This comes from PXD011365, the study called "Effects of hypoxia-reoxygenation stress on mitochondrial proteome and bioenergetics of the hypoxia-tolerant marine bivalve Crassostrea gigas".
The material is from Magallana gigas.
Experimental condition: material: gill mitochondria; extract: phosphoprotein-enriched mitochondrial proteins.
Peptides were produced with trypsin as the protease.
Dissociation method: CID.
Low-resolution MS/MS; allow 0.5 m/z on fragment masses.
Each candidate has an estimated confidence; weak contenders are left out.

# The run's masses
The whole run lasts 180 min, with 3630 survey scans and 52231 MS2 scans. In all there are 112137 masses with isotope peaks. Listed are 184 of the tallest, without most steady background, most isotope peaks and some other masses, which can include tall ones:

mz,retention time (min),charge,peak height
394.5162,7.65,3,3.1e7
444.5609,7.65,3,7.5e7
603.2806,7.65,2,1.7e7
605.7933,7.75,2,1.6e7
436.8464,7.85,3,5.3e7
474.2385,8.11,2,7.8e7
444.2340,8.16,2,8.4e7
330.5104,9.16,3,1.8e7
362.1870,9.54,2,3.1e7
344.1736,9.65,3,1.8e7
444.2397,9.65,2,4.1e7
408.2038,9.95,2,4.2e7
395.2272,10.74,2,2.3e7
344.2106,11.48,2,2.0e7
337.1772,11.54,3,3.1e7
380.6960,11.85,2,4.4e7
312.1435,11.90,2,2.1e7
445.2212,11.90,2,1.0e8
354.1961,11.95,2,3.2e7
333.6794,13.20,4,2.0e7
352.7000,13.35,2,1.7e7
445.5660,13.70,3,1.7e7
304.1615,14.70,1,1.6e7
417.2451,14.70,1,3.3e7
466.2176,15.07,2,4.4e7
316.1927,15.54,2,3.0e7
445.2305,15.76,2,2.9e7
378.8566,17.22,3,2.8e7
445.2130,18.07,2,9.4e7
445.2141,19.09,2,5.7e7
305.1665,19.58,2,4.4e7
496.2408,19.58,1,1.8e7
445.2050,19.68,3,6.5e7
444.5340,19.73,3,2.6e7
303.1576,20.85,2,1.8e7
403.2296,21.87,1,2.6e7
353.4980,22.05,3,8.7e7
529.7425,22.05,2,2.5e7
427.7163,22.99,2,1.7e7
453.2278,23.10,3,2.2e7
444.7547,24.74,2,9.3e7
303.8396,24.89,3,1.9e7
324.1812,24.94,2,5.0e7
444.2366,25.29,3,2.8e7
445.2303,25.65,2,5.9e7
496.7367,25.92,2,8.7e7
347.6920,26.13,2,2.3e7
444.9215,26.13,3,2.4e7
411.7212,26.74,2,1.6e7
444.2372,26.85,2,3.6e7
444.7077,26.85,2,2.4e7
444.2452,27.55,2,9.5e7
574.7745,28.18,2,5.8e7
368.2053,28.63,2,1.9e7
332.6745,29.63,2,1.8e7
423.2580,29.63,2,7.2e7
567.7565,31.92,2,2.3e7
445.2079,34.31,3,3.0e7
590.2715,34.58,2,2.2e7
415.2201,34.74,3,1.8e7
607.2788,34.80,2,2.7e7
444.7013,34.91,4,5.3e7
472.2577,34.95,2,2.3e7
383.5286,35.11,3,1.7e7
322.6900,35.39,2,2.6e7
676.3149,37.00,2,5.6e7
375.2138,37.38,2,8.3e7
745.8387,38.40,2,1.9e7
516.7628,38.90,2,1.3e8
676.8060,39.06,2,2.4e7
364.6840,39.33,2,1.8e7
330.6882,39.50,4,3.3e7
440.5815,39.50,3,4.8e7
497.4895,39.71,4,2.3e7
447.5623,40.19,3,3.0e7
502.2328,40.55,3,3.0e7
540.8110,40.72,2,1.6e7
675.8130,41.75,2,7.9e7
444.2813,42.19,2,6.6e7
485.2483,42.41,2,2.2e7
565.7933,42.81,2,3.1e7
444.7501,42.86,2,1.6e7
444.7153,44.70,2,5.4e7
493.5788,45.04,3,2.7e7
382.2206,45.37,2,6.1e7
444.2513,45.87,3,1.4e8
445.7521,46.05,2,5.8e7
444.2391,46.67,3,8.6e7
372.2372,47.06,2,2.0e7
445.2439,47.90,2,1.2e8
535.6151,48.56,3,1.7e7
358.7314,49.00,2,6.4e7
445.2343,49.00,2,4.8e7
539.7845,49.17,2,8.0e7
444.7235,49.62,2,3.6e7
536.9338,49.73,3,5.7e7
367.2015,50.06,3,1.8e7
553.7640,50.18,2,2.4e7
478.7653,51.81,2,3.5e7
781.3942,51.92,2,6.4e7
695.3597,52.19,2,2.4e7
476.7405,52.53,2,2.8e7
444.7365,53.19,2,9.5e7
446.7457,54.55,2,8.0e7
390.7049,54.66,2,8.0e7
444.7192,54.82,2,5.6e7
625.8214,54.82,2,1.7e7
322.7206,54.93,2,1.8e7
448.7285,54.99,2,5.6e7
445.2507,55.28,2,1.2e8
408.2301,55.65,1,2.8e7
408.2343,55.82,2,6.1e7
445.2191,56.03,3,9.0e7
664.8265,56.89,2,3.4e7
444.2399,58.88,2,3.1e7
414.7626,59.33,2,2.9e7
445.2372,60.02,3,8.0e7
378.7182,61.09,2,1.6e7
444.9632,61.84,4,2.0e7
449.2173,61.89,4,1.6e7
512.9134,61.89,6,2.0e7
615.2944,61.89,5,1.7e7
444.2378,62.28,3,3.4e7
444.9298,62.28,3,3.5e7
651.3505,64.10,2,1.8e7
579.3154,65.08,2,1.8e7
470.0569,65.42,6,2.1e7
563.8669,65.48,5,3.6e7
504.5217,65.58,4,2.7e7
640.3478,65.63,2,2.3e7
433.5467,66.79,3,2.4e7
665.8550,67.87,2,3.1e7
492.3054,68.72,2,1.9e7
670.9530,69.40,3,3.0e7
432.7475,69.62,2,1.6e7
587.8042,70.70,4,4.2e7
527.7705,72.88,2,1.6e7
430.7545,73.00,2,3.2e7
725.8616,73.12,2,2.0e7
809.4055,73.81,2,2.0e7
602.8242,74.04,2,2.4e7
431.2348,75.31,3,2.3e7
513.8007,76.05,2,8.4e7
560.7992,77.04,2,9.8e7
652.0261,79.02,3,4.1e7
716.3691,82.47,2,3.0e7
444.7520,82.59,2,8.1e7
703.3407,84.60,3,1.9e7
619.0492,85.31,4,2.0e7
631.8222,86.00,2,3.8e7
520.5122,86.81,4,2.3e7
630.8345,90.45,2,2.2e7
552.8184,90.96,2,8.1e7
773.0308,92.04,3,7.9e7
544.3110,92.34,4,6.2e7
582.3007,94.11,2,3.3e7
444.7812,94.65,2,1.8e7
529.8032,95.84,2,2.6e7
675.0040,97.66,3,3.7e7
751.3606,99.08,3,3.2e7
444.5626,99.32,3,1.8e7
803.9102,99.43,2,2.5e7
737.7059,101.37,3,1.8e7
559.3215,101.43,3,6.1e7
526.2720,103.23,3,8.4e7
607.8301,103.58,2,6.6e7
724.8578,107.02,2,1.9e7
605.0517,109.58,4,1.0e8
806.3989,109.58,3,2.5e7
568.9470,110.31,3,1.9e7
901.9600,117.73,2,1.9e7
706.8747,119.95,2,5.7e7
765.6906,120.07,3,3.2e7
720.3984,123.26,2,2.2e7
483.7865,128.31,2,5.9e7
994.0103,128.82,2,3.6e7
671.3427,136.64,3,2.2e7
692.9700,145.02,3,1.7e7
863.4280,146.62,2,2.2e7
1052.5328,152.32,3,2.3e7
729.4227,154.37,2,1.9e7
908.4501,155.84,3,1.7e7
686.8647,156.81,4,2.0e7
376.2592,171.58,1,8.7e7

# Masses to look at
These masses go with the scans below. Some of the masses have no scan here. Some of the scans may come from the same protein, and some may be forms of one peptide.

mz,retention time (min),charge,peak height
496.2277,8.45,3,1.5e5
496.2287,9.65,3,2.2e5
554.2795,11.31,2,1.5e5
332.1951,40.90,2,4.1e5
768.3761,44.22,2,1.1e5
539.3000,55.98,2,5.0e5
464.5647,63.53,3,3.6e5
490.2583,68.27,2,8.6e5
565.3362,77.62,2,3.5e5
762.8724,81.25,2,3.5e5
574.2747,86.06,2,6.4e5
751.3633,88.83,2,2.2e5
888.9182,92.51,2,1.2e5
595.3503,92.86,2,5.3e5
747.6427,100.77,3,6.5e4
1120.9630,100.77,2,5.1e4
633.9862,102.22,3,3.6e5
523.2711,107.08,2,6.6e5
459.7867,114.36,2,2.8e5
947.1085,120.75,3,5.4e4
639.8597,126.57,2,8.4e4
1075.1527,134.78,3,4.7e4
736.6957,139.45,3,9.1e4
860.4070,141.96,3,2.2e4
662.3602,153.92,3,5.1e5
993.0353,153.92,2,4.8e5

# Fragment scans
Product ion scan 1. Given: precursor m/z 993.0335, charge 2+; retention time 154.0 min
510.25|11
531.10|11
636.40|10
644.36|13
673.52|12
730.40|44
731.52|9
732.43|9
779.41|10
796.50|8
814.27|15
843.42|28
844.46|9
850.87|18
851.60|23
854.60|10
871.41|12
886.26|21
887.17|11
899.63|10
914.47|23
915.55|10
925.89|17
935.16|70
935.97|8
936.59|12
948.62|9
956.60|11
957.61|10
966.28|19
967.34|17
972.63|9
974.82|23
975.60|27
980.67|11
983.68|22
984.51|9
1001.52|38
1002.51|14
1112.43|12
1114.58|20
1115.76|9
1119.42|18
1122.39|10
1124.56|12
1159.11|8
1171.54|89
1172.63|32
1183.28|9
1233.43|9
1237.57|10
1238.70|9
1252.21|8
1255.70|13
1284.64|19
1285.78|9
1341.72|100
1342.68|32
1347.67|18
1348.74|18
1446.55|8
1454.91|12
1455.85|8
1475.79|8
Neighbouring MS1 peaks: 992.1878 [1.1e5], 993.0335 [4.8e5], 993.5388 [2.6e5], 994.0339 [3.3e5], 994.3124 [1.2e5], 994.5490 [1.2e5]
Marked peaks: y4 (510.25); y6 (730.40); y7 (843.42); y8 (914.47); y9 (1001.52); y10 (1114.58); y11 (1171.54); y12 (1284.64); y13 (1341.72); y14 (1454.91); y18^2 (936.59); b5 (531.10); b6 (644.36); b8 (814.27); b9 (871.41); b13 (1255.70); b15 (1475.79); b12-H2O (1124.56); b13-H2O (1237.57); y6 iso1 (731.52); y7 iso1 (844.46); y8 iso1 (915.55); y9 iso1 (1002.51); y10 iso1 (1115.76); y11 iso1 (1172.63); b13-H2O iso1 (1238.70); y12 iso1 (1285.78); y13 iso1 (1342.68); y14 iso1 (1455.85)
Peptide call: ITSNDIGLGISALGYYLSK
Conf.: firm, 99%
Other contenders: none in contention

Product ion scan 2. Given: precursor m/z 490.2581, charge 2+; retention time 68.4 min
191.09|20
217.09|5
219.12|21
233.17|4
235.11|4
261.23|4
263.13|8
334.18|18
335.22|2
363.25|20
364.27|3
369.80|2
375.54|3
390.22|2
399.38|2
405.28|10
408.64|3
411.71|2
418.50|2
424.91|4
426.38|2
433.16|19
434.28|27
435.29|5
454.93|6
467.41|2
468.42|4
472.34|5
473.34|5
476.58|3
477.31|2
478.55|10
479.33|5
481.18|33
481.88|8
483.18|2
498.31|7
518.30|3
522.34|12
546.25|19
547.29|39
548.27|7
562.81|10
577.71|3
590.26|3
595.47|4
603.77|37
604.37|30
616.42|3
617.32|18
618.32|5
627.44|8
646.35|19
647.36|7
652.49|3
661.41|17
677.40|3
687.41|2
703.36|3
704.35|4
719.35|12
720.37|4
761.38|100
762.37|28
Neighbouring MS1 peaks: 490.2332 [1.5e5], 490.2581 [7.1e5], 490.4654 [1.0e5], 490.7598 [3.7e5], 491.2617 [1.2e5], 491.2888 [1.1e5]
Marked peaks: y3 (363.25); y4 (434.28); y5 (547.29); y6 (646.35); y7 (761.38); b2 (219.12); b3 (334.18); b4 (433.16); b5 (546.25); b6 (617.32); b7 (704.35); a2 (191.09); a5 (518.30); prec-H2O^2 (481.18); y3 iso1 (364.27); y4 iso1 (435.29); y5 iso1 (548.27); b6 iso1 (618.32); y6 iso1 (647.36); y7 iso1 (762.37)
Peptide call: AFDVLASEK
Conf.: firm, 99%
Other contenders: none in contention

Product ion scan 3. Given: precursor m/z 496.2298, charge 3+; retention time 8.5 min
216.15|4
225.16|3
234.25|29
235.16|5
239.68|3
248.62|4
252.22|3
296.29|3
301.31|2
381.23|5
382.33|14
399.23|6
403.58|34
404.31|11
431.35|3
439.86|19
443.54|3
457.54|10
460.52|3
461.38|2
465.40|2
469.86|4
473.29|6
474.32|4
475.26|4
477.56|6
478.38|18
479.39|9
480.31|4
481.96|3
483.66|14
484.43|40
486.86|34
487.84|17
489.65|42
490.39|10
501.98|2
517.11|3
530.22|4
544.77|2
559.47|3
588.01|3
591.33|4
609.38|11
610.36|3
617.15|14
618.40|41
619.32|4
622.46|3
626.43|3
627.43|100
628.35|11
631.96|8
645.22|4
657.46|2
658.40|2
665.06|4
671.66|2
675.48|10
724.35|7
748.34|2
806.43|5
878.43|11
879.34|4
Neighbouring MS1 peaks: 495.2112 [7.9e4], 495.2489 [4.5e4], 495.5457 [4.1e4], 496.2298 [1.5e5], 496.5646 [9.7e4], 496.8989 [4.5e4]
Marked peaks: y2 (234.25); y8 (878.43); y10^2 (544.77); y12^2 (631.96); y13^2 (675.48); b2 (225.16); b4 (399.23); b6 (609.38); b7 (724.35); b12^2 (627.43); y2-H2O (216.15); b4-H2O (381.23); b12-H2O^2 (618.40); y7^2 or b8-H2O^2 (382.33); y8^2 or b9-H2O^2 (439.86); prec-H2O^3 (490.39); b6 iso1 (610.36); y8 iso1 (879.34)
Peptide call: HSSSPLN[+0.9840]GDNKDSK
Conf.: firm, 98%
Other contenders: none in contention

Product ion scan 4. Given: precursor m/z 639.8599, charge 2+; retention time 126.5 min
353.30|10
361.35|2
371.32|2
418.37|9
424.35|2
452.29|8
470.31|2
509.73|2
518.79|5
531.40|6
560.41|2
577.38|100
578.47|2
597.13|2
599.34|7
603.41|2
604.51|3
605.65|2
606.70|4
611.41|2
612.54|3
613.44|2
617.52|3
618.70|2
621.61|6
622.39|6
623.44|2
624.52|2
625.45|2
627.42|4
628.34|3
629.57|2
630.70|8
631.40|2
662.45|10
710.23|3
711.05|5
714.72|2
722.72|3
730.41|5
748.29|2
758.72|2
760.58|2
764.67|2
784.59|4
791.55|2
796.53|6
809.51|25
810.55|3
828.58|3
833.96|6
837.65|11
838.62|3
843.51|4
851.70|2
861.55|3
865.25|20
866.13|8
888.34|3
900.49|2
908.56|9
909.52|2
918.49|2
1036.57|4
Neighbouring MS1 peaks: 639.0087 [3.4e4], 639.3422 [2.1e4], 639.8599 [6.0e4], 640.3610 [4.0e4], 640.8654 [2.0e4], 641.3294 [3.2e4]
Marked peaks: y3 (361.35); y4 (418.37); y5 (531.40); y6 (662.45); y7 (809.51); y8 (908.56); y9 (1036.57); b3 (371.32); b4 (470.31); b7 (861.55); b8 (918.49); b3-H2O (353.30); b4-H2O (452.29); b5-H2O (599.34); b6-H2O (730.41); b7-H2O (843.51); b8-H2O (900.49); y7 iso1 (810.55); y8 iso1 (909.52)
Peptide call: EIQVFMLGLTK
Conf.: firm, 99%
Other contenders: none in contention

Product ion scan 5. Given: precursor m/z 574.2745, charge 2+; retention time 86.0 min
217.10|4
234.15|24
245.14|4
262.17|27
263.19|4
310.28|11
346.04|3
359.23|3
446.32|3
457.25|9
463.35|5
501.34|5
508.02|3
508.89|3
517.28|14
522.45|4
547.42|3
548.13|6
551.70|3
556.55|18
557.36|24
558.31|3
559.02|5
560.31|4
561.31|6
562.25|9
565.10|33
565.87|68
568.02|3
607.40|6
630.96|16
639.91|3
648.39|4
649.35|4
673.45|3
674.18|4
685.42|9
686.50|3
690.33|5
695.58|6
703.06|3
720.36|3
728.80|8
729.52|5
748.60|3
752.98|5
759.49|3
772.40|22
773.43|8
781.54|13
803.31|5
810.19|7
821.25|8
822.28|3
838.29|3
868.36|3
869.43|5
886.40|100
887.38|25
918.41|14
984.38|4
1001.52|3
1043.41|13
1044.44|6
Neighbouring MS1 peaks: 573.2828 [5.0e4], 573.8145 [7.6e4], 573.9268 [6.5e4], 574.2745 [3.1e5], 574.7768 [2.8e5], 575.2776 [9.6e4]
Marked peaks: y2 (310.28); y3 (457.25); y5 (685.42); y6 (772.40); y7 (886.40); y8^2 (517.28); b2 (262.17); b4 (463.35); b8 (1001.52); y7-H2O (868.36); y7-NH3 (869.43); b2-NH3 (245.14); b3-NH3 (359.23); b5-H2O (560.31); b5-NH3 (561.31); b8-NH3 (984.38); a2 (234.15); prec-H2O^2 (565.10); y5 iso1 (686.50); y6 iso1 (773.43); y7 iso1 (887.38)
Peptide call: NFNSDLFYK
Conf.: firm, 99%
Other contenders: none in contention

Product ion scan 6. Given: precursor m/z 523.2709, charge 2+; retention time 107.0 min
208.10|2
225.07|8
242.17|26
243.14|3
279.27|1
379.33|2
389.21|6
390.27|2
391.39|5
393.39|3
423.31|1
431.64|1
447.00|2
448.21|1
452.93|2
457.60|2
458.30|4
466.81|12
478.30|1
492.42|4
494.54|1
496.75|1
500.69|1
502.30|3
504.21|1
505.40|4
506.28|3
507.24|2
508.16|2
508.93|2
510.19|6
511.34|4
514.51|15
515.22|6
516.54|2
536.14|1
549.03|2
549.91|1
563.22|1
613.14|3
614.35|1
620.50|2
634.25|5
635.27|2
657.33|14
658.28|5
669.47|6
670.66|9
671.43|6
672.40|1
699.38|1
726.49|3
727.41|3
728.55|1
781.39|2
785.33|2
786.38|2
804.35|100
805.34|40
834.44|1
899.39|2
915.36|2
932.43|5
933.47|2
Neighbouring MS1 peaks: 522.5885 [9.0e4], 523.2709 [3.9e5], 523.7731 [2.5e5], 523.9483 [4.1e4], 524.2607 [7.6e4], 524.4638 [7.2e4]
Marked peaks: y4 (510.19); y5 (657.33); y6 (804.35); y7 (932.43); y7^2 (466.81); b2 (242.17); b3 (389.21); y7-NH3 (915.36); b2-NH3 (225.07); prec-H2O^2 (514.51); b3 iso1 (390.27); y5 iso1 (658.28); y6 iso1 (805.34); y7 iso1 (933.47)
Peptide call: IQFFSFEK
Conf.: firm, 99%
Other contenders: none in contention

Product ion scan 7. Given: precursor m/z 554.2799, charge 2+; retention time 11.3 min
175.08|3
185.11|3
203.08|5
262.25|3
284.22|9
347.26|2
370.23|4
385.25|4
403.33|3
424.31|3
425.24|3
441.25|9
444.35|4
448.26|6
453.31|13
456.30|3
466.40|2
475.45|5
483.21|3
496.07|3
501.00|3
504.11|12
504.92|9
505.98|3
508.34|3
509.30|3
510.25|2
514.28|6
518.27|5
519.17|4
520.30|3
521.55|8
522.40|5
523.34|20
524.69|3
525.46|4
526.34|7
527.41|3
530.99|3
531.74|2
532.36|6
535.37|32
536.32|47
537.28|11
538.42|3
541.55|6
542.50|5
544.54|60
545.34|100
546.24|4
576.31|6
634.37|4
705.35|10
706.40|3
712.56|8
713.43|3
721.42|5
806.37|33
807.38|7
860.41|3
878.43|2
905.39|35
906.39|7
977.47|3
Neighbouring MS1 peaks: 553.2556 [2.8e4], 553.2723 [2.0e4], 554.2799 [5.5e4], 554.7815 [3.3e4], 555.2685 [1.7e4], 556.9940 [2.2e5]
Marked peaks: y3 (347.26); y4 (448.26); y5 (576.31); y6 (705.35); y7 (806.37); y8 (905.39); y8^2 (453.31); y9^2 (504.11); b2 (203.08); b4 (403.33); b5 (532.36); b2-H2O (185.11); b3-H2O (284.22); b4-H2O (385.25); b5-H2O (514.28); a2 (175.08); prec-H2O^2 (545.34); y6 iso1 (706.40); y7 iso1 (807.38); y8 iso1 (906.39)
Peptide call: TTVTEQTEAK
Conf.: firm, 99%
Other contenders: none in contention

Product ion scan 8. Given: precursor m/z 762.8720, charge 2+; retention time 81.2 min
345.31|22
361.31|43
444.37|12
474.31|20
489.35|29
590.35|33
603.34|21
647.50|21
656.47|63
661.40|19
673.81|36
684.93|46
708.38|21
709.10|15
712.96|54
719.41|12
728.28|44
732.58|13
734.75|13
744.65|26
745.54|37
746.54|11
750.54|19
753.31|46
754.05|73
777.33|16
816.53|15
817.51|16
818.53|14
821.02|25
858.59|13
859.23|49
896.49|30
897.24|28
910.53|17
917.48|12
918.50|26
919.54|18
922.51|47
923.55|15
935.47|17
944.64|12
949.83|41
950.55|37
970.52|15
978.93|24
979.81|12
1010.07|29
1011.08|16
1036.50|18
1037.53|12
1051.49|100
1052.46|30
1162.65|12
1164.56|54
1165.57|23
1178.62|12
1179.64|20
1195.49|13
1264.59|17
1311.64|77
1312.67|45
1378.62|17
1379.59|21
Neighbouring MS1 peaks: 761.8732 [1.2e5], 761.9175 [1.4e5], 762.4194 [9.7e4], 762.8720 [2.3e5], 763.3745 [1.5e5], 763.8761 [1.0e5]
Marked peaks: y4 (489.35); y5 (590.35); y6 (661.40); y8 (922.51); y9 (1051.49); y10 (1164.56); y11 (1311.64); y11^2 (656.47); b3 (361.31); b4 (474.31); b5 (603.34); b8 (935.47); b9 (1036.50); b11 (1264.59); b12 (1378.62); b8-H2O (917.48); b8-NH3 (918.50); prec-H2O^2 (754.05); b8-NH3 iso1 (919.54); y8 iso1 (923.55); b9 iso1 (1037.53); y9 iso1 (1052.46); y10 iso1 (1165.57); y11 iso1 (1312.67)
Peptide call: NVFIEC[+57.0215]TATDLNK
Conf.: firm, 99%
Other contenders: none in contention

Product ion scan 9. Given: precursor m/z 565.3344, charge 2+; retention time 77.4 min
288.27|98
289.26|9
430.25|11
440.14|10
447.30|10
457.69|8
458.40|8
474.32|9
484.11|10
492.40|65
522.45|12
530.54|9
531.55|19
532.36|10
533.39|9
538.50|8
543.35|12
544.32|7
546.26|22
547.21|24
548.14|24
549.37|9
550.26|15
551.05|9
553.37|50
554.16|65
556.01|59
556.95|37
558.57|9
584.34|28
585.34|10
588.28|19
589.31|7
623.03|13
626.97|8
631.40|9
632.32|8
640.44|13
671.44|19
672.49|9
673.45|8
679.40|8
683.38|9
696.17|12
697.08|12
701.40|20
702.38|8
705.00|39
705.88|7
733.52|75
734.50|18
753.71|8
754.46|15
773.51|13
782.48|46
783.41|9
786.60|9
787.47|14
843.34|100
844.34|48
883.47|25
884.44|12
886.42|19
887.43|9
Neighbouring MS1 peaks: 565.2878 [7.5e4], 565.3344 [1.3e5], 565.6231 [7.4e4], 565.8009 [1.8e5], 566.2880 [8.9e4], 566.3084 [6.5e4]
Marked peaks: y5 (584.34); y6 (683.38); y7 (754.46); y8 (883.47); b4 (447.30); b5 (546.26); prec-H2O^2 (556.01); y5 iso1 (585.34)
Peptide call: FVEAVPQIVK
Conf.: good, 90%
Other contenders: none in contention

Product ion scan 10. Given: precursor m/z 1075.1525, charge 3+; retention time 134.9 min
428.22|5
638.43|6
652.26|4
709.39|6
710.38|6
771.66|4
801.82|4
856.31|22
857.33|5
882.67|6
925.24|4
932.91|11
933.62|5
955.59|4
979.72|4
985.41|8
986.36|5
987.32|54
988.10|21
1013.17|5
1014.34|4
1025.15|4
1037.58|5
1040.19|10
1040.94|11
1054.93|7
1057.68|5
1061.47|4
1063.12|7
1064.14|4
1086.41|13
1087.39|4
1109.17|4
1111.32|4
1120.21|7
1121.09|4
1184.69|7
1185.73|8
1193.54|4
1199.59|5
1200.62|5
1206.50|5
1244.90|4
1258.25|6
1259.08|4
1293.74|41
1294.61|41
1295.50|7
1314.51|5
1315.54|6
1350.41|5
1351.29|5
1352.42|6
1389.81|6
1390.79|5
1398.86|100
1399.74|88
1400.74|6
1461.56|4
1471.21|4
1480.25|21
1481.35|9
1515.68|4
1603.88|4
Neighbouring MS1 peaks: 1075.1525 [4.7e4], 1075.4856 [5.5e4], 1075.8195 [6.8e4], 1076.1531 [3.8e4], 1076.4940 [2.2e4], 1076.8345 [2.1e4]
Marked peaks: y6 (652.26); y7 (709.39); y8 (856.31); y9 (985.41); y10 (1086.41); y11 (1199.59); y12 (1314.51); y13 (1461.56); y15 (1603.88); y25^2 (1350.41); y26^2 (1398.86); y26^3 (932.91); y27^2 (1480.25); y27^3 (987.32); b3 (428.22); b5 (638.43); b17^2 (955.59); b18^2 (1013.17); b20^2 (1120.21); b21^2 (1184.69); b22^2 (1258.25); b24^2 (1352.42); y24^2 or b11 (1293.74); y8 iso1 (857.33); y9 iso1 (986.36); y10 iso1 (1087.39)
Peptide call: TYYPIPASDREPDDAAFDLTEFGMTEGSK
Conf.: firm, 99%
Other contenders: none in contention

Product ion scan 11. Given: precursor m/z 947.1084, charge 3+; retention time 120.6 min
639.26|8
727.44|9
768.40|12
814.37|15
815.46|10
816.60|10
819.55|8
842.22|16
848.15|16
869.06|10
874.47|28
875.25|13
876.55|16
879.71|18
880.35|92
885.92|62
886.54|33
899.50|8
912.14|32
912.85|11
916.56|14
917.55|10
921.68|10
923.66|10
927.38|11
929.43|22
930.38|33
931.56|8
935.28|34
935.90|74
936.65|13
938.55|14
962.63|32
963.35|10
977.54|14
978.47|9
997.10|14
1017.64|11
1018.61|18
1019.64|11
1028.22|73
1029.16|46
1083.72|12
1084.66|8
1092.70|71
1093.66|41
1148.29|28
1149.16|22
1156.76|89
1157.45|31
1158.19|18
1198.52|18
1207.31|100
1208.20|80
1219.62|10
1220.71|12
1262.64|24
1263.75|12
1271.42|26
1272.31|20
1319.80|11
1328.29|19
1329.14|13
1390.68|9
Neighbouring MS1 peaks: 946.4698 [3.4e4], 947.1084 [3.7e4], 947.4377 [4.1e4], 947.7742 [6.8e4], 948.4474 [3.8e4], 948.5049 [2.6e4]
Marked peaks: y6 (727.44); y7 (814.37); y8 (977.54); y10 (1219.62); y14^2 (876.55); y15^2 (912.14); y16^2 (962.63); y17^2 (1028.22); y18^2 (1092.70); y19^2 (1156.76); y20^2 (1207.31); y21^2 (1271.42); y22^2 (1328.29); y22^3 (885.92); b8 (916.56); b9 (1017.64); b6-NH3 (639.26); b7-NH3 (768.40); y7 iso1 (815.46); b8 iso1 (917.55); y8 iso1 (978.47)
Peptide call: ALNQTQEMTAC[+57.0215]QLMELYSNESHLK
Conf.: firm, 99%
Other contenders: none in contention

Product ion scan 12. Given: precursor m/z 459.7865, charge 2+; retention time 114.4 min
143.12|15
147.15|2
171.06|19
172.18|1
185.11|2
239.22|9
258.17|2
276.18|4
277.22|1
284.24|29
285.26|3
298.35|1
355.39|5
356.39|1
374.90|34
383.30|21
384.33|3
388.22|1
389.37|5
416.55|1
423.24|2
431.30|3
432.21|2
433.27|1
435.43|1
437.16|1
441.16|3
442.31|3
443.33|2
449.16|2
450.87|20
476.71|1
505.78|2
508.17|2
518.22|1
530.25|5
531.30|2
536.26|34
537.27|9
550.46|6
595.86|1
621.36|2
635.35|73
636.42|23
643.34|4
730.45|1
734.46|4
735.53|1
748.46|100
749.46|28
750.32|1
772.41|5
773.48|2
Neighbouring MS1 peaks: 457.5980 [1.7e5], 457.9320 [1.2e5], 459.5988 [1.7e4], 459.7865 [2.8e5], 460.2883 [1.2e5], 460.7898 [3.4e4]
Marked peaks: y2 (276.18); y3 (389.37); y4 (536.26); y5 (635.35); y6 (748.46); y6^2 (374.90); y7^2 (431.30); b2 (171.06); b3 (284.24); b4 (383.30); b5 (530.25); b6 (643.34); b7 (772.41); a2 (143.12); a4 (355.39); prec-H2O^2 (450.87); b4 iso1 (384.33); b5 iso1 (531.30); y4 iso1 (537.27); y5 iso1 (636.42); y6 iso1 (749.46); b7 iso1 (773.48)
Peptide call: GLLVFLEK
Conf.: firm, 99%
Other contenders: none in contention

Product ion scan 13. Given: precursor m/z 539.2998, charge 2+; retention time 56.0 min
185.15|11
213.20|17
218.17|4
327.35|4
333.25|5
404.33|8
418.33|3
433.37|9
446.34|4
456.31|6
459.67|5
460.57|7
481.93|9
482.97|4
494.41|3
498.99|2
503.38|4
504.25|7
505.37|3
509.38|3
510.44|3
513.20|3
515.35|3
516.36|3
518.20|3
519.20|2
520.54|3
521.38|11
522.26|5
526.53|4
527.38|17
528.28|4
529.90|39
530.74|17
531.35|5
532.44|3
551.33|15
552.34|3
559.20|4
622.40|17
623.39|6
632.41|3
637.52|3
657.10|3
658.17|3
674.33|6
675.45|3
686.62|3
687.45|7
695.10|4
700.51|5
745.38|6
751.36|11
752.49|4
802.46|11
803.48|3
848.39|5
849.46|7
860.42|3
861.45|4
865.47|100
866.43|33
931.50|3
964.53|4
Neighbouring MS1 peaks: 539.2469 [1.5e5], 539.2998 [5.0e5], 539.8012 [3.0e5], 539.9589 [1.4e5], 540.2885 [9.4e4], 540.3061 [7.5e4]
Marked peaks: y2 (218.17); y4 (404.33); y5 (551.33); y6 (622.40); y7 (751.36); y8 (865.47); y8^2 (433.37); y9 (964.53); b2 (213.20); b3 (327.35); b4 (456.31); b5 (527.38); b6 (674.33); b8 (860.42); b9 (931.50); b5-H2O (509.38); a2 (185.15); prec-H2O^2 (529.90); b5 iso1 (528.28); y5 iso1 (552.34); y6 iso1 (623.39); b6 iso1 (675.45); y7 iso1 (752.49); y8 iso1 (866.43)
Peptide call: IVNEAFSVAK
Conf.: firm, 99%
Other contenders: none in contention

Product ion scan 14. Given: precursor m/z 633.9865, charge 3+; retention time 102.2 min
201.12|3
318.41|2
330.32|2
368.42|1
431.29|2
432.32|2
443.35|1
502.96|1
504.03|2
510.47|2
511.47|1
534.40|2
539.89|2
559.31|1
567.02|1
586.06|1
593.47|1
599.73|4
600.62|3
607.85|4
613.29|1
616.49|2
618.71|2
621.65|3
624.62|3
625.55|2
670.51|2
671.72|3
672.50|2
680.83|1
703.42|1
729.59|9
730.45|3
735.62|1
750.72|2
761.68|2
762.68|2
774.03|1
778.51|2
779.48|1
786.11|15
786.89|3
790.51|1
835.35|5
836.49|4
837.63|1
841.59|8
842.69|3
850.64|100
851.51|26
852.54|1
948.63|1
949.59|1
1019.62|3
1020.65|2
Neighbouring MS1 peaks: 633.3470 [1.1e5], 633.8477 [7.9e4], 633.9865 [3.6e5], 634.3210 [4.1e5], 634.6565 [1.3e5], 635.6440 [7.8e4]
Marked peaks: y9^2 (539.89); y10^2 (621.65); y11^2 (671.72); y12^2 (729.59); b2 (201.12); y14-H2O^2 (841.59); y13^2 or b14-H2O^2 (786.11); y14^2 or y7 (850.64)
Peptide call: TVELDTYLDDVPVQHR
Conf.: firm, 99%
Other contenders: none in contention

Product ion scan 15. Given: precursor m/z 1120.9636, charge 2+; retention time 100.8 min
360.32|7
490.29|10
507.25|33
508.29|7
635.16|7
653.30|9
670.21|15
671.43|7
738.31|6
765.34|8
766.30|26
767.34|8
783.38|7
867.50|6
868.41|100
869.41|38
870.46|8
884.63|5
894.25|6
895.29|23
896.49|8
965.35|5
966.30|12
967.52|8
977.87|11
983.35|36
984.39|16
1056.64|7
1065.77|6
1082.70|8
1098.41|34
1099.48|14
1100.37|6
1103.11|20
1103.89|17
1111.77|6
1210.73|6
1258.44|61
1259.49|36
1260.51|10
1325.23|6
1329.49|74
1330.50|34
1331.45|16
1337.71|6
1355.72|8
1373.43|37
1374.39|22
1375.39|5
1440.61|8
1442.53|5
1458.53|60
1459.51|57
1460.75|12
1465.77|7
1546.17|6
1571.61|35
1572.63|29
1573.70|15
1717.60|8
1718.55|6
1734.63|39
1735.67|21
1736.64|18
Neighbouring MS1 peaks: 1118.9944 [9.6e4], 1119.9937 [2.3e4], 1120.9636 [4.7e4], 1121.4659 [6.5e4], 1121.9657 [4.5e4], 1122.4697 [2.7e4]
Marked peaks: y3 (360.32); y4 (507.25); y7 (868.41); y9 (1098.41); y10 (1258.44); y11 (1329.49); y12 (1458.53); y13 (1571.61); y14 (1734.63); y16^2 (977.87); b7 (783.38); b12 (1373.43); y12-H2O (1440.61); b7-H2O (765.34); b7-NH3 (766.30); b8-H2O (894.25); b8-NH3 (895.29); b9-NH3 (966.30); b15-NH3 (1717.60); a13 (1442.53); y4-NH3 or b5-NH3 (490.29); y5-NH3 or b6-NH3 (653.30); b6 or y5 (670.21); y8 or b9 (983.35); y4 iso1 (508.29); b7-NH3 iso1 (767.34); y7 iso1 (869.41); b8-NH3 iso1 (896.49); y9 iso1 (1099.48); y10 iso1 (1259.49); y11 iso1 (1330.50); b12 iso1 (1374.39); y12 iso1 (1459.51); y13 iso1 (1572.63); b15-NH3 iso1 (1718.55); y14 iso1 (1735.67)
Peptide call: GNDGYYIEAC[+57.0215]DDPTYFQGR
Conf.: firm, 99%
Other contenders: none in contention

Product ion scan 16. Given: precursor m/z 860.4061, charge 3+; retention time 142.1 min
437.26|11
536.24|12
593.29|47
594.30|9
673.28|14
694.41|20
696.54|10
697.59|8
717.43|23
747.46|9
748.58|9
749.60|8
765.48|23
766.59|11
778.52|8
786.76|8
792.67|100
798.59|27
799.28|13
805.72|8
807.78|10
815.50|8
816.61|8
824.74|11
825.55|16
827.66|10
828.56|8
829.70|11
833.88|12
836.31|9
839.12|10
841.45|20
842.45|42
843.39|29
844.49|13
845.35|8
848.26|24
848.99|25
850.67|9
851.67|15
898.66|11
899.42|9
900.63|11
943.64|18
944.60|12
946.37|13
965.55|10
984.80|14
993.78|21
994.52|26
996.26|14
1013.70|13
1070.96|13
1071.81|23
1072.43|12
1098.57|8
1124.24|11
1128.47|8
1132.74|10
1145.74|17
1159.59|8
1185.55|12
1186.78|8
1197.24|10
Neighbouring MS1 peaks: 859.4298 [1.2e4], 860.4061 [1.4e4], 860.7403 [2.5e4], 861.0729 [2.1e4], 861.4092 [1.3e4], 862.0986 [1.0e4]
Marked peaks: y3 (437.26); y4 (536.24); y5 (593.29); y6 (694.41); y7 (765.48); y9 (965.55); y10 (1128.47); y11 (1185.55); y23^2 (1197.24); b17^2 (851.67); b19^2 (943.64); b23^2 (1145.74); y7-H2O (747.46); b9-H2O (841.45); b17-H2O^2 or b9-NH3 (842.45); b11 or b21-H2O^2 (1013.70); y5 iso1 (594.30); y7 iso1 (766.59)
Peptide call: SVPGTDSSQPGAYFGYSLATGVFDR
Conf.: good, 90%
Other contenders: none in contention

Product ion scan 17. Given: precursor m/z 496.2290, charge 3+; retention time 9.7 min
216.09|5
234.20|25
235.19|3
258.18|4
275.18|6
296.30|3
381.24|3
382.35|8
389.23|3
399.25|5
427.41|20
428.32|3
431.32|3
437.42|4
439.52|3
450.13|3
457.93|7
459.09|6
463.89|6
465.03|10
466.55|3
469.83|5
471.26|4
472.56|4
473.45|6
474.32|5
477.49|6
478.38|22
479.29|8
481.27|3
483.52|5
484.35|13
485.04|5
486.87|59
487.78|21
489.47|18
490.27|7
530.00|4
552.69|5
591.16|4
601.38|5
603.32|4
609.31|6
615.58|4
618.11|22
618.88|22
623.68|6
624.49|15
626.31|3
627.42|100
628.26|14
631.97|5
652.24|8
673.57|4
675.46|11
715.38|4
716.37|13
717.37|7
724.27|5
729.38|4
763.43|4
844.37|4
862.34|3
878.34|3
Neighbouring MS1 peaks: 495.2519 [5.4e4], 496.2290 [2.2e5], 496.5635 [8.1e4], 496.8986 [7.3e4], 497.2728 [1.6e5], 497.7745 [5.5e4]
The same precursor as scan 3. Recurring here: that scan's b4, b6, b7, b12^2, y2, y12^2 and y13^2.
Marked peaks: y2 (234.20); y12^2 (631.97); y13^2 (675.46); b4 (399.25); b6 (609.31); b7 (724.27); b12^2 (627.42); b4-H2O (381.24); b5-H2O (478.38); b5-H2O iso1 (479.29)
Peptide call: HSSSPLN[+0.9840]GDNKDSK
Conf.: firm, 98%
Other contenders: none in contention

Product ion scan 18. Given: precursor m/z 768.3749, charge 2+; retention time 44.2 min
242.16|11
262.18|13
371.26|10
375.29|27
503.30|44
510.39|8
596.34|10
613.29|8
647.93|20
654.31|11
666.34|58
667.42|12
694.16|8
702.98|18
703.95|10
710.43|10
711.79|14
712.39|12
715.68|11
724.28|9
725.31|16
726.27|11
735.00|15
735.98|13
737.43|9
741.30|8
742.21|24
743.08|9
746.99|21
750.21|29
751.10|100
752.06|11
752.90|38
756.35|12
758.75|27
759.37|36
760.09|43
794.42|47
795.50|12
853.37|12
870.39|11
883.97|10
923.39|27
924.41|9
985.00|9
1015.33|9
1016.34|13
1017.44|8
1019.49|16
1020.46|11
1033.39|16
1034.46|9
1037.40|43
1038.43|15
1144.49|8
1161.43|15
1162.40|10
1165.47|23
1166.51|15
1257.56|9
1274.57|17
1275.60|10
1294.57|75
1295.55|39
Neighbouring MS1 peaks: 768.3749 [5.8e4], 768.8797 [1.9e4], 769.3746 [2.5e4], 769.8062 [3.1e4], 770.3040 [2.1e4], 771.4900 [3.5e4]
Marked peaks: y2 (262.18); y3 (375.29); y4 (503.30); y5 (666.34); y6 (794.42); y7 (923.39); y8 (1037.40); y9 (1165.47); y10 (1294.57); y10^2 (647.93); y11^2 (711.79); b2 (242.16); b3 (371.26); b5 (613.29); b6 (742.21); b7 (870.39); b8 (1033.39); b9 (1161.43); b10 (1274.57); y8-H2O (1019.49); b6-H2O (724.28); b6-NH3 (725.31); b7-NH3 (853.37); b8-H2O (1015.33); b8-NH3 (1016.34); b9-NH3 (1144.49); b10-NH3 (1257.56); prec-H2O^2 (759.37); y5 iso1 (667.42); b6 iso1 (743.08); y6 iso1 (795.50); y7 iso1 (924.41); b8-NH3 iso1 (1017.44); b8 iso1 (1034.46); y8 iso1 (1038.43); b9 iso1 (1162.40); y9 iso1 (1166.51); b10 iso1 (1275.60); y10 iso1 (1295.55)
Peptide call: IQEQNEQYQLSR
Conf.: firm, 99%
Other contenders: none in contention

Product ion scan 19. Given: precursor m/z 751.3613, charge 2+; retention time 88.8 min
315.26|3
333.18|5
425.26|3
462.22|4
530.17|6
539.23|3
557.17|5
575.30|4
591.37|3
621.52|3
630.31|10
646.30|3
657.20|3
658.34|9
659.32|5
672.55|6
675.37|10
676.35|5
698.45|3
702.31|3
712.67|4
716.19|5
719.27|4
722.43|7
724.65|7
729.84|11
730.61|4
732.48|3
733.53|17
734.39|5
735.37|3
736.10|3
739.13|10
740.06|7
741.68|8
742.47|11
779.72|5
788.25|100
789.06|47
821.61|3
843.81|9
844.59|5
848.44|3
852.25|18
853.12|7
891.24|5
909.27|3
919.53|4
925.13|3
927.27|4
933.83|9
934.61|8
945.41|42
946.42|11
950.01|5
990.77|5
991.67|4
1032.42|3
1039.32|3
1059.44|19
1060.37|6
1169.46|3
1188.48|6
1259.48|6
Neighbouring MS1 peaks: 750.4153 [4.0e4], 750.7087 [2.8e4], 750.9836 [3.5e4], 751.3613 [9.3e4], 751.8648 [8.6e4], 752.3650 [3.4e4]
Marked peaks: y2 (333.18); y3 (462.22); y4 (575.30); y5 (646.30); y6 (733.53); y7 (848.44); y8 (945.41); y9 (1059.44); y9^2 (530.17); y10 (1188.48); y11 (1259.48); y11^2 (630.31); b5 (557.17); b9 (927.27); b11 (1169.46); b5-H2O (539.23); b9-H2O (909.27); prec-H2O^2 (742.47); y6 iso1 (734.39); y8 iso1 (946.42); y9 iso1 (1060.37)
Peptide call: EIAENPDSALEWK
Conf.: firm, 99%
Other contenders: none in contention

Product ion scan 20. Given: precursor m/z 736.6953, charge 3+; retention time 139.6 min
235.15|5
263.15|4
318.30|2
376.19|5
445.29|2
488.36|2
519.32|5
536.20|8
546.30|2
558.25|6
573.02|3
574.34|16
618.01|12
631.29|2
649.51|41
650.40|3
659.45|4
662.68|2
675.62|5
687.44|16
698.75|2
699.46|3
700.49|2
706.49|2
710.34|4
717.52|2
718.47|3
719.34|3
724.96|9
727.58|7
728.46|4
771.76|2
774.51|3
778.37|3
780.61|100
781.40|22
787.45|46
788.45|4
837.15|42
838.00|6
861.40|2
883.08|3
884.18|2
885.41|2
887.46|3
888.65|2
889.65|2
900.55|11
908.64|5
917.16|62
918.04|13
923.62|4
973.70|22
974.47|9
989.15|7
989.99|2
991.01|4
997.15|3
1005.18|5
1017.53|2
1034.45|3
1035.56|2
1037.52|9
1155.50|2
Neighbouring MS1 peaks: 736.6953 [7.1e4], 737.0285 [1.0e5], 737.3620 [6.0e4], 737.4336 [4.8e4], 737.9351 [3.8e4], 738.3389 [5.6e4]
Marked peaks: y11^2 (618.01); y12^2 (675.62); y14^2 (780.61); y15^2 (837.15); y16^2 (917.16); y17^2 (973.70); b2 (263.15); b3 (376.19); b4 (536.20); b5-H2O (631.29); b16-H2O^2 (900.55); a2 (235.15); y17^3 or b5 (649.51)
Peptide call: DFLC[+57.0215]LPLDPDHGVLQPEDK
Conf.: firm, 99%
Other contenders: none in contention

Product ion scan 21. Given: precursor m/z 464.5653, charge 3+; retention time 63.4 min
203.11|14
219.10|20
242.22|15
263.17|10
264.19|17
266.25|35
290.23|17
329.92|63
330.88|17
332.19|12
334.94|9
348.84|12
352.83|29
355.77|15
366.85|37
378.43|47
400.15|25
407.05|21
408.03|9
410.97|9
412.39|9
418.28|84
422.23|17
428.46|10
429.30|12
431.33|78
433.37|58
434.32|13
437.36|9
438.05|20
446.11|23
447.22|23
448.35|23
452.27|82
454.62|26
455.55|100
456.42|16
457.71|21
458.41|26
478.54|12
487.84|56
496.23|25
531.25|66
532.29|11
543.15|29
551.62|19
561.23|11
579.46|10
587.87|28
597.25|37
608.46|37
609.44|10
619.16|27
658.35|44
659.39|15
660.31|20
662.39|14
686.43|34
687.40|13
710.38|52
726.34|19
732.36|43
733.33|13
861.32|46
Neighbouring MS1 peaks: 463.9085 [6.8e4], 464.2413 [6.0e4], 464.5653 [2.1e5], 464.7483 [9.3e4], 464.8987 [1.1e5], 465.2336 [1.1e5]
Marked peaks: y2 (290.23); y3 (418.28); y4 (531.25); y4^2 (266.25); y5 (660.31); b3 (407.05); b5 (619.16); b6 (732.36); b6^2 (366.85); b7 (861.32); b7^2 (431.33); b8^2 (487.84); y3-H2O (400.15); y4 iso1 (532.29); b6 iso1 (733.33)
Peptide call: KDYPDLEIQDR
Conf.: good, 90%
Other contenders: none in contention

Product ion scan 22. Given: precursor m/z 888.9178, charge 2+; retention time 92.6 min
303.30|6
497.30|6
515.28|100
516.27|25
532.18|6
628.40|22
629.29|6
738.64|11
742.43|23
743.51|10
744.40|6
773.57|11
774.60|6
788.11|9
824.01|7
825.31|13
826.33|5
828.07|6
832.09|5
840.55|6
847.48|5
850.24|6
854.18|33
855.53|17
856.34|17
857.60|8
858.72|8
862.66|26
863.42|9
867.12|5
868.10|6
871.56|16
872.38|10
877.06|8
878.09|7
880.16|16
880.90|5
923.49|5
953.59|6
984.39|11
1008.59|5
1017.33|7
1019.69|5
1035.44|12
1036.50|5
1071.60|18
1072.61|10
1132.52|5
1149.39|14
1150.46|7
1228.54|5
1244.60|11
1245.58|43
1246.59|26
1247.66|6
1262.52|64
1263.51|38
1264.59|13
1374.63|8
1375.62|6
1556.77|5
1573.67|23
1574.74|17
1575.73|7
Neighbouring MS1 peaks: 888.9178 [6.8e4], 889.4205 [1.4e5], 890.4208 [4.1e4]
Marked peaks: y3 (303.30); y5 (515.28); y6 (628.40); y7 (742.43); y8 (855.53); y9 (984.39); y10 (1071.60); y11 (1245.58); y12 (1374.63); y13^2 (738.64); y14 (1574.74); y14^2 (788.11); b5 (532.18); b9 (1035.44); b10 (1149.39); b11 (1262.52); b14 (1573.67); y5-H2O (497.30); y11-NH3 (1228.54); b9-H2O (1017.33); b10-NH3 (1132.52); b11-H2O (1244.60); prec-H2O^2 (880.16); y5 iso1 (516.27); y6 iso1 (629.29); y7 iso1 (743.51); b9 iso1 (1036.50); y10 iso1 (1072.61); b10 iso1 (1150.46); y11 iso1 (1246.59); b11 iso1 (1263.51); y12 iso1 (1375.62); y14 iso1 (1575.73)
Peptide call: SDVTEC[+71.0371]SELNLPDVGK
Conf.: good, 90%
Other contenders: none in contention

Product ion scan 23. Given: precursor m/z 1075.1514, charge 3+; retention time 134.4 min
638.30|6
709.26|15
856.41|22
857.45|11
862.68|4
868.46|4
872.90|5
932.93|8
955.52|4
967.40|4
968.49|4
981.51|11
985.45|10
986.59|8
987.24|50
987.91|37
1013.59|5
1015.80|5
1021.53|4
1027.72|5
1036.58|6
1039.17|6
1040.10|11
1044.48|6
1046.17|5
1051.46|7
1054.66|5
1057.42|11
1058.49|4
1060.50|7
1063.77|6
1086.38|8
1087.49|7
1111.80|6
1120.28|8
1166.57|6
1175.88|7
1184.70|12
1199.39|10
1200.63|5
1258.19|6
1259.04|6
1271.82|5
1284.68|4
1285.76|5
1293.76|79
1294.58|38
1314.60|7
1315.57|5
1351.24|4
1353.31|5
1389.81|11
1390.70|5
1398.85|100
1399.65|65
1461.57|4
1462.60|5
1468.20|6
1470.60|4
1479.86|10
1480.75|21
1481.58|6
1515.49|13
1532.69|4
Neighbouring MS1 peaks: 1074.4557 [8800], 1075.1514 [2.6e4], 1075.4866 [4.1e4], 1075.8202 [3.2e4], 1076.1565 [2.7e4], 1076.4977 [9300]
Same precursor as scan 10. Shared peaks include that scan's y10, y11, y12, y13, y26^2, y26^3, y27^2 and y27^3.
Marked peaks: y7 (709.26); y8 (856.41); y9 (985.45); y10 (1086.38); y11 (1199.39); y12 (1314.60); y13 (1461.57); y14 (1532.69); y24^2 (1293.76); y26^2 (1398.85); y26^3 (932.93); y27^2 (1479.86); y27^3 (987.24); b5 (638.30); b17^2 (955.52); b21^2 (1184.70); b22^2 (1258.19); y9-H2O (967.40); y26-H2O^2 (1389.81); y8 iso1 (857.45); y9 iso1 (986.59); y10 iso1 (1087.49); y12 iso1 (1315.57)
Peptide call: TYYPIPASDREPDDAAFDLTEFGMTEGSK
Conf.: good, 90%
Other contenders: none in contention

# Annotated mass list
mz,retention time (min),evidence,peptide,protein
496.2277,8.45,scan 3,HSSSPLN[+0.9840]GDNKDSK,Integrin alpha first immunoglubulin-like domain-containing protein (A0A8W8MHK6)
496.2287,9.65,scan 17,HSSSPLN[+0.9840]GDNKDSK,Integrin alpha first immunoglubulin-like domain-containing protein (A0A8W8MHK6)
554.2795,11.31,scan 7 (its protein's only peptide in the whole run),TTVTEQTEAK,Chitin-binding type-2 domain-containing protein (A0A8W8MLE9) (rests on one peptide)
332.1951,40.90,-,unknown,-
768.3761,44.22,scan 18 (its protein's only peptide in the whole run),IQEQNEQYQLSR,Golgin subfamily A member 1 (A0A8W8KV02) (rests on one peptide)
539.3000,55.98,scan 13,IVNEAFSVAK,G-protein coupled receptors family 1 profile domain-containing protein (A0A8W8MBH0)
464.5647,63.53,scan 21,KDYPDLEIQDR,Integrin alpha first immunoglubulin-like domain-containing protein (A0A8W8MHK6)
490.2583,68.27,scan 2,AFDVLASEK,DUF7789 domain-containing protein (A0A8W8LY11)
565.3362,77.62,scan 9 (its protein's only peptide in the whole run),FVEAVPQIVK,"39S ribosomal protein L12, mitochondrial (A0A8W8KFN4) (rests on one peptide)"
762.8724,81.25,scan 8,NVFIEC[+57.0215]TATDLNK,Phenylalanine--tRNA ligase beta subunit (K1PIB7)
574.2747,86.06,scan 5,NFNSDLFYK,ParB/Sulfiredoxin domain-containing protein (A0A8W8LTR8)
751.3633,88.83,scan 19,EIAENPDSALEWK,Phenylalanine--tRNA ligase beta subunit (K1PIB7)
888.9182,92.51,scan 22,SDVTEC[+71.0371]SELNLPDVGK,Integrin alpha first immunoglubulin-like domain-containing protein (A0A8W8MHK6)
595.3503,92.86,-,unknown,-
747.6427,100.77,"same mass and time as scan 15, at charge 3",GNDGYYIEAC[+57.0215]DDPTYFQGR,Phenylalanine--tRNA ligase beta subunit (K1PIB7)
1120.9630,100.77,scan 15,GNDGYYIEAC[+57.0215]DDPTYFQGR,Phenylalanine--tRNA ligase beta subunit (K1PIB7)
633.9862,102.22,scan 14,TVELDTYLDDVPVQHR,Actin-modulator (A0A8W8LLG6)
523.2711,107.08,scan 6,IQFFSFEK,Uncharacterized protein (A0A8W8ILR4)
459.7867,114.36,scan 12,GLLVFLEK,Phenylalanine--tRNA ligase beta subunit (K1PIB7)
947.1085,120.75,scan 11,ALNQTQEMTAC[+57.0215]QLMELYSNESHLK,Phenylalanine--tRNA ligase beta subunit (K1PIB7)
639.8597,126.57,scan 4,EIQVFMLGLTK,Uncharacterized protein (A0A8W8ILR4)
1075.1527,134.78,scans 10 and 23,TYYPIPASDREPDDAAFDLTEFGMTEGSK,G-protein coupled receptors family 1 profile domain-containing protein (A0A8W8MBH0)
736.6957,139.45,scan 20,DFLC[+57.0215]LPLDPDHGVLQPEDK,OTU domain-containing protein 6B (K1RM73)
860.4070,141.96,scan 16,SVPGTDSSQPGAYFGYSLATGVFDR,Integrin alpha first immunoglubulin-like domain-containing protein (A0A8W8MHK6)
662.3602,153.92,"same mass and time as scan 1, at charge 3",ITSNDIGLGISALGYYLSK,Integrin alpha first immunoglubulin-like domain-containing protein (A0A8W8MHK6)
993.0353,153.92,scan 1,ITSNDIGLGISALGYYLSK,Integrin alpha first immunoglubulin-like domain-containing protein (A0A8W8MHK6)

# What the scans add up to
- Scans 1, 3, 16, 17, 21 and 22: 5 peptides of Integrin alpha first immunoglubulin-like domain-containing protein (A0A8W8MHK6, Magallana gigas). These scans cover residues 103-118, 230-254, 423-441, 1028-1041 and 1049-1059 of its 1059 residues.
- Scans 4 and 6: 2 peptides of Uncharacterized protein (A0A8W8ILR4, Magallana gigas). These scans cover residues 170-177 and 249-259 of its 472 residues.
- Scans 8, 11, 12, 15 and 19: 5 peptides of Phenylalanine--tRNA ligase beta subunit (CGI_10011753, K1PIB7, Magallana gigas). These scans cover residues 200-212, 231-238, 334-357, 399-411 and 680-698 of its 743 residues.
- Scans 10, 13 and 23: 2 peptides of G-protein coupled receptors family 1 profile domain-containing protein (A0A8W8MBH0, Magallana gigas). These scans cover residues 173-201 and 293-302 of its 362 residues.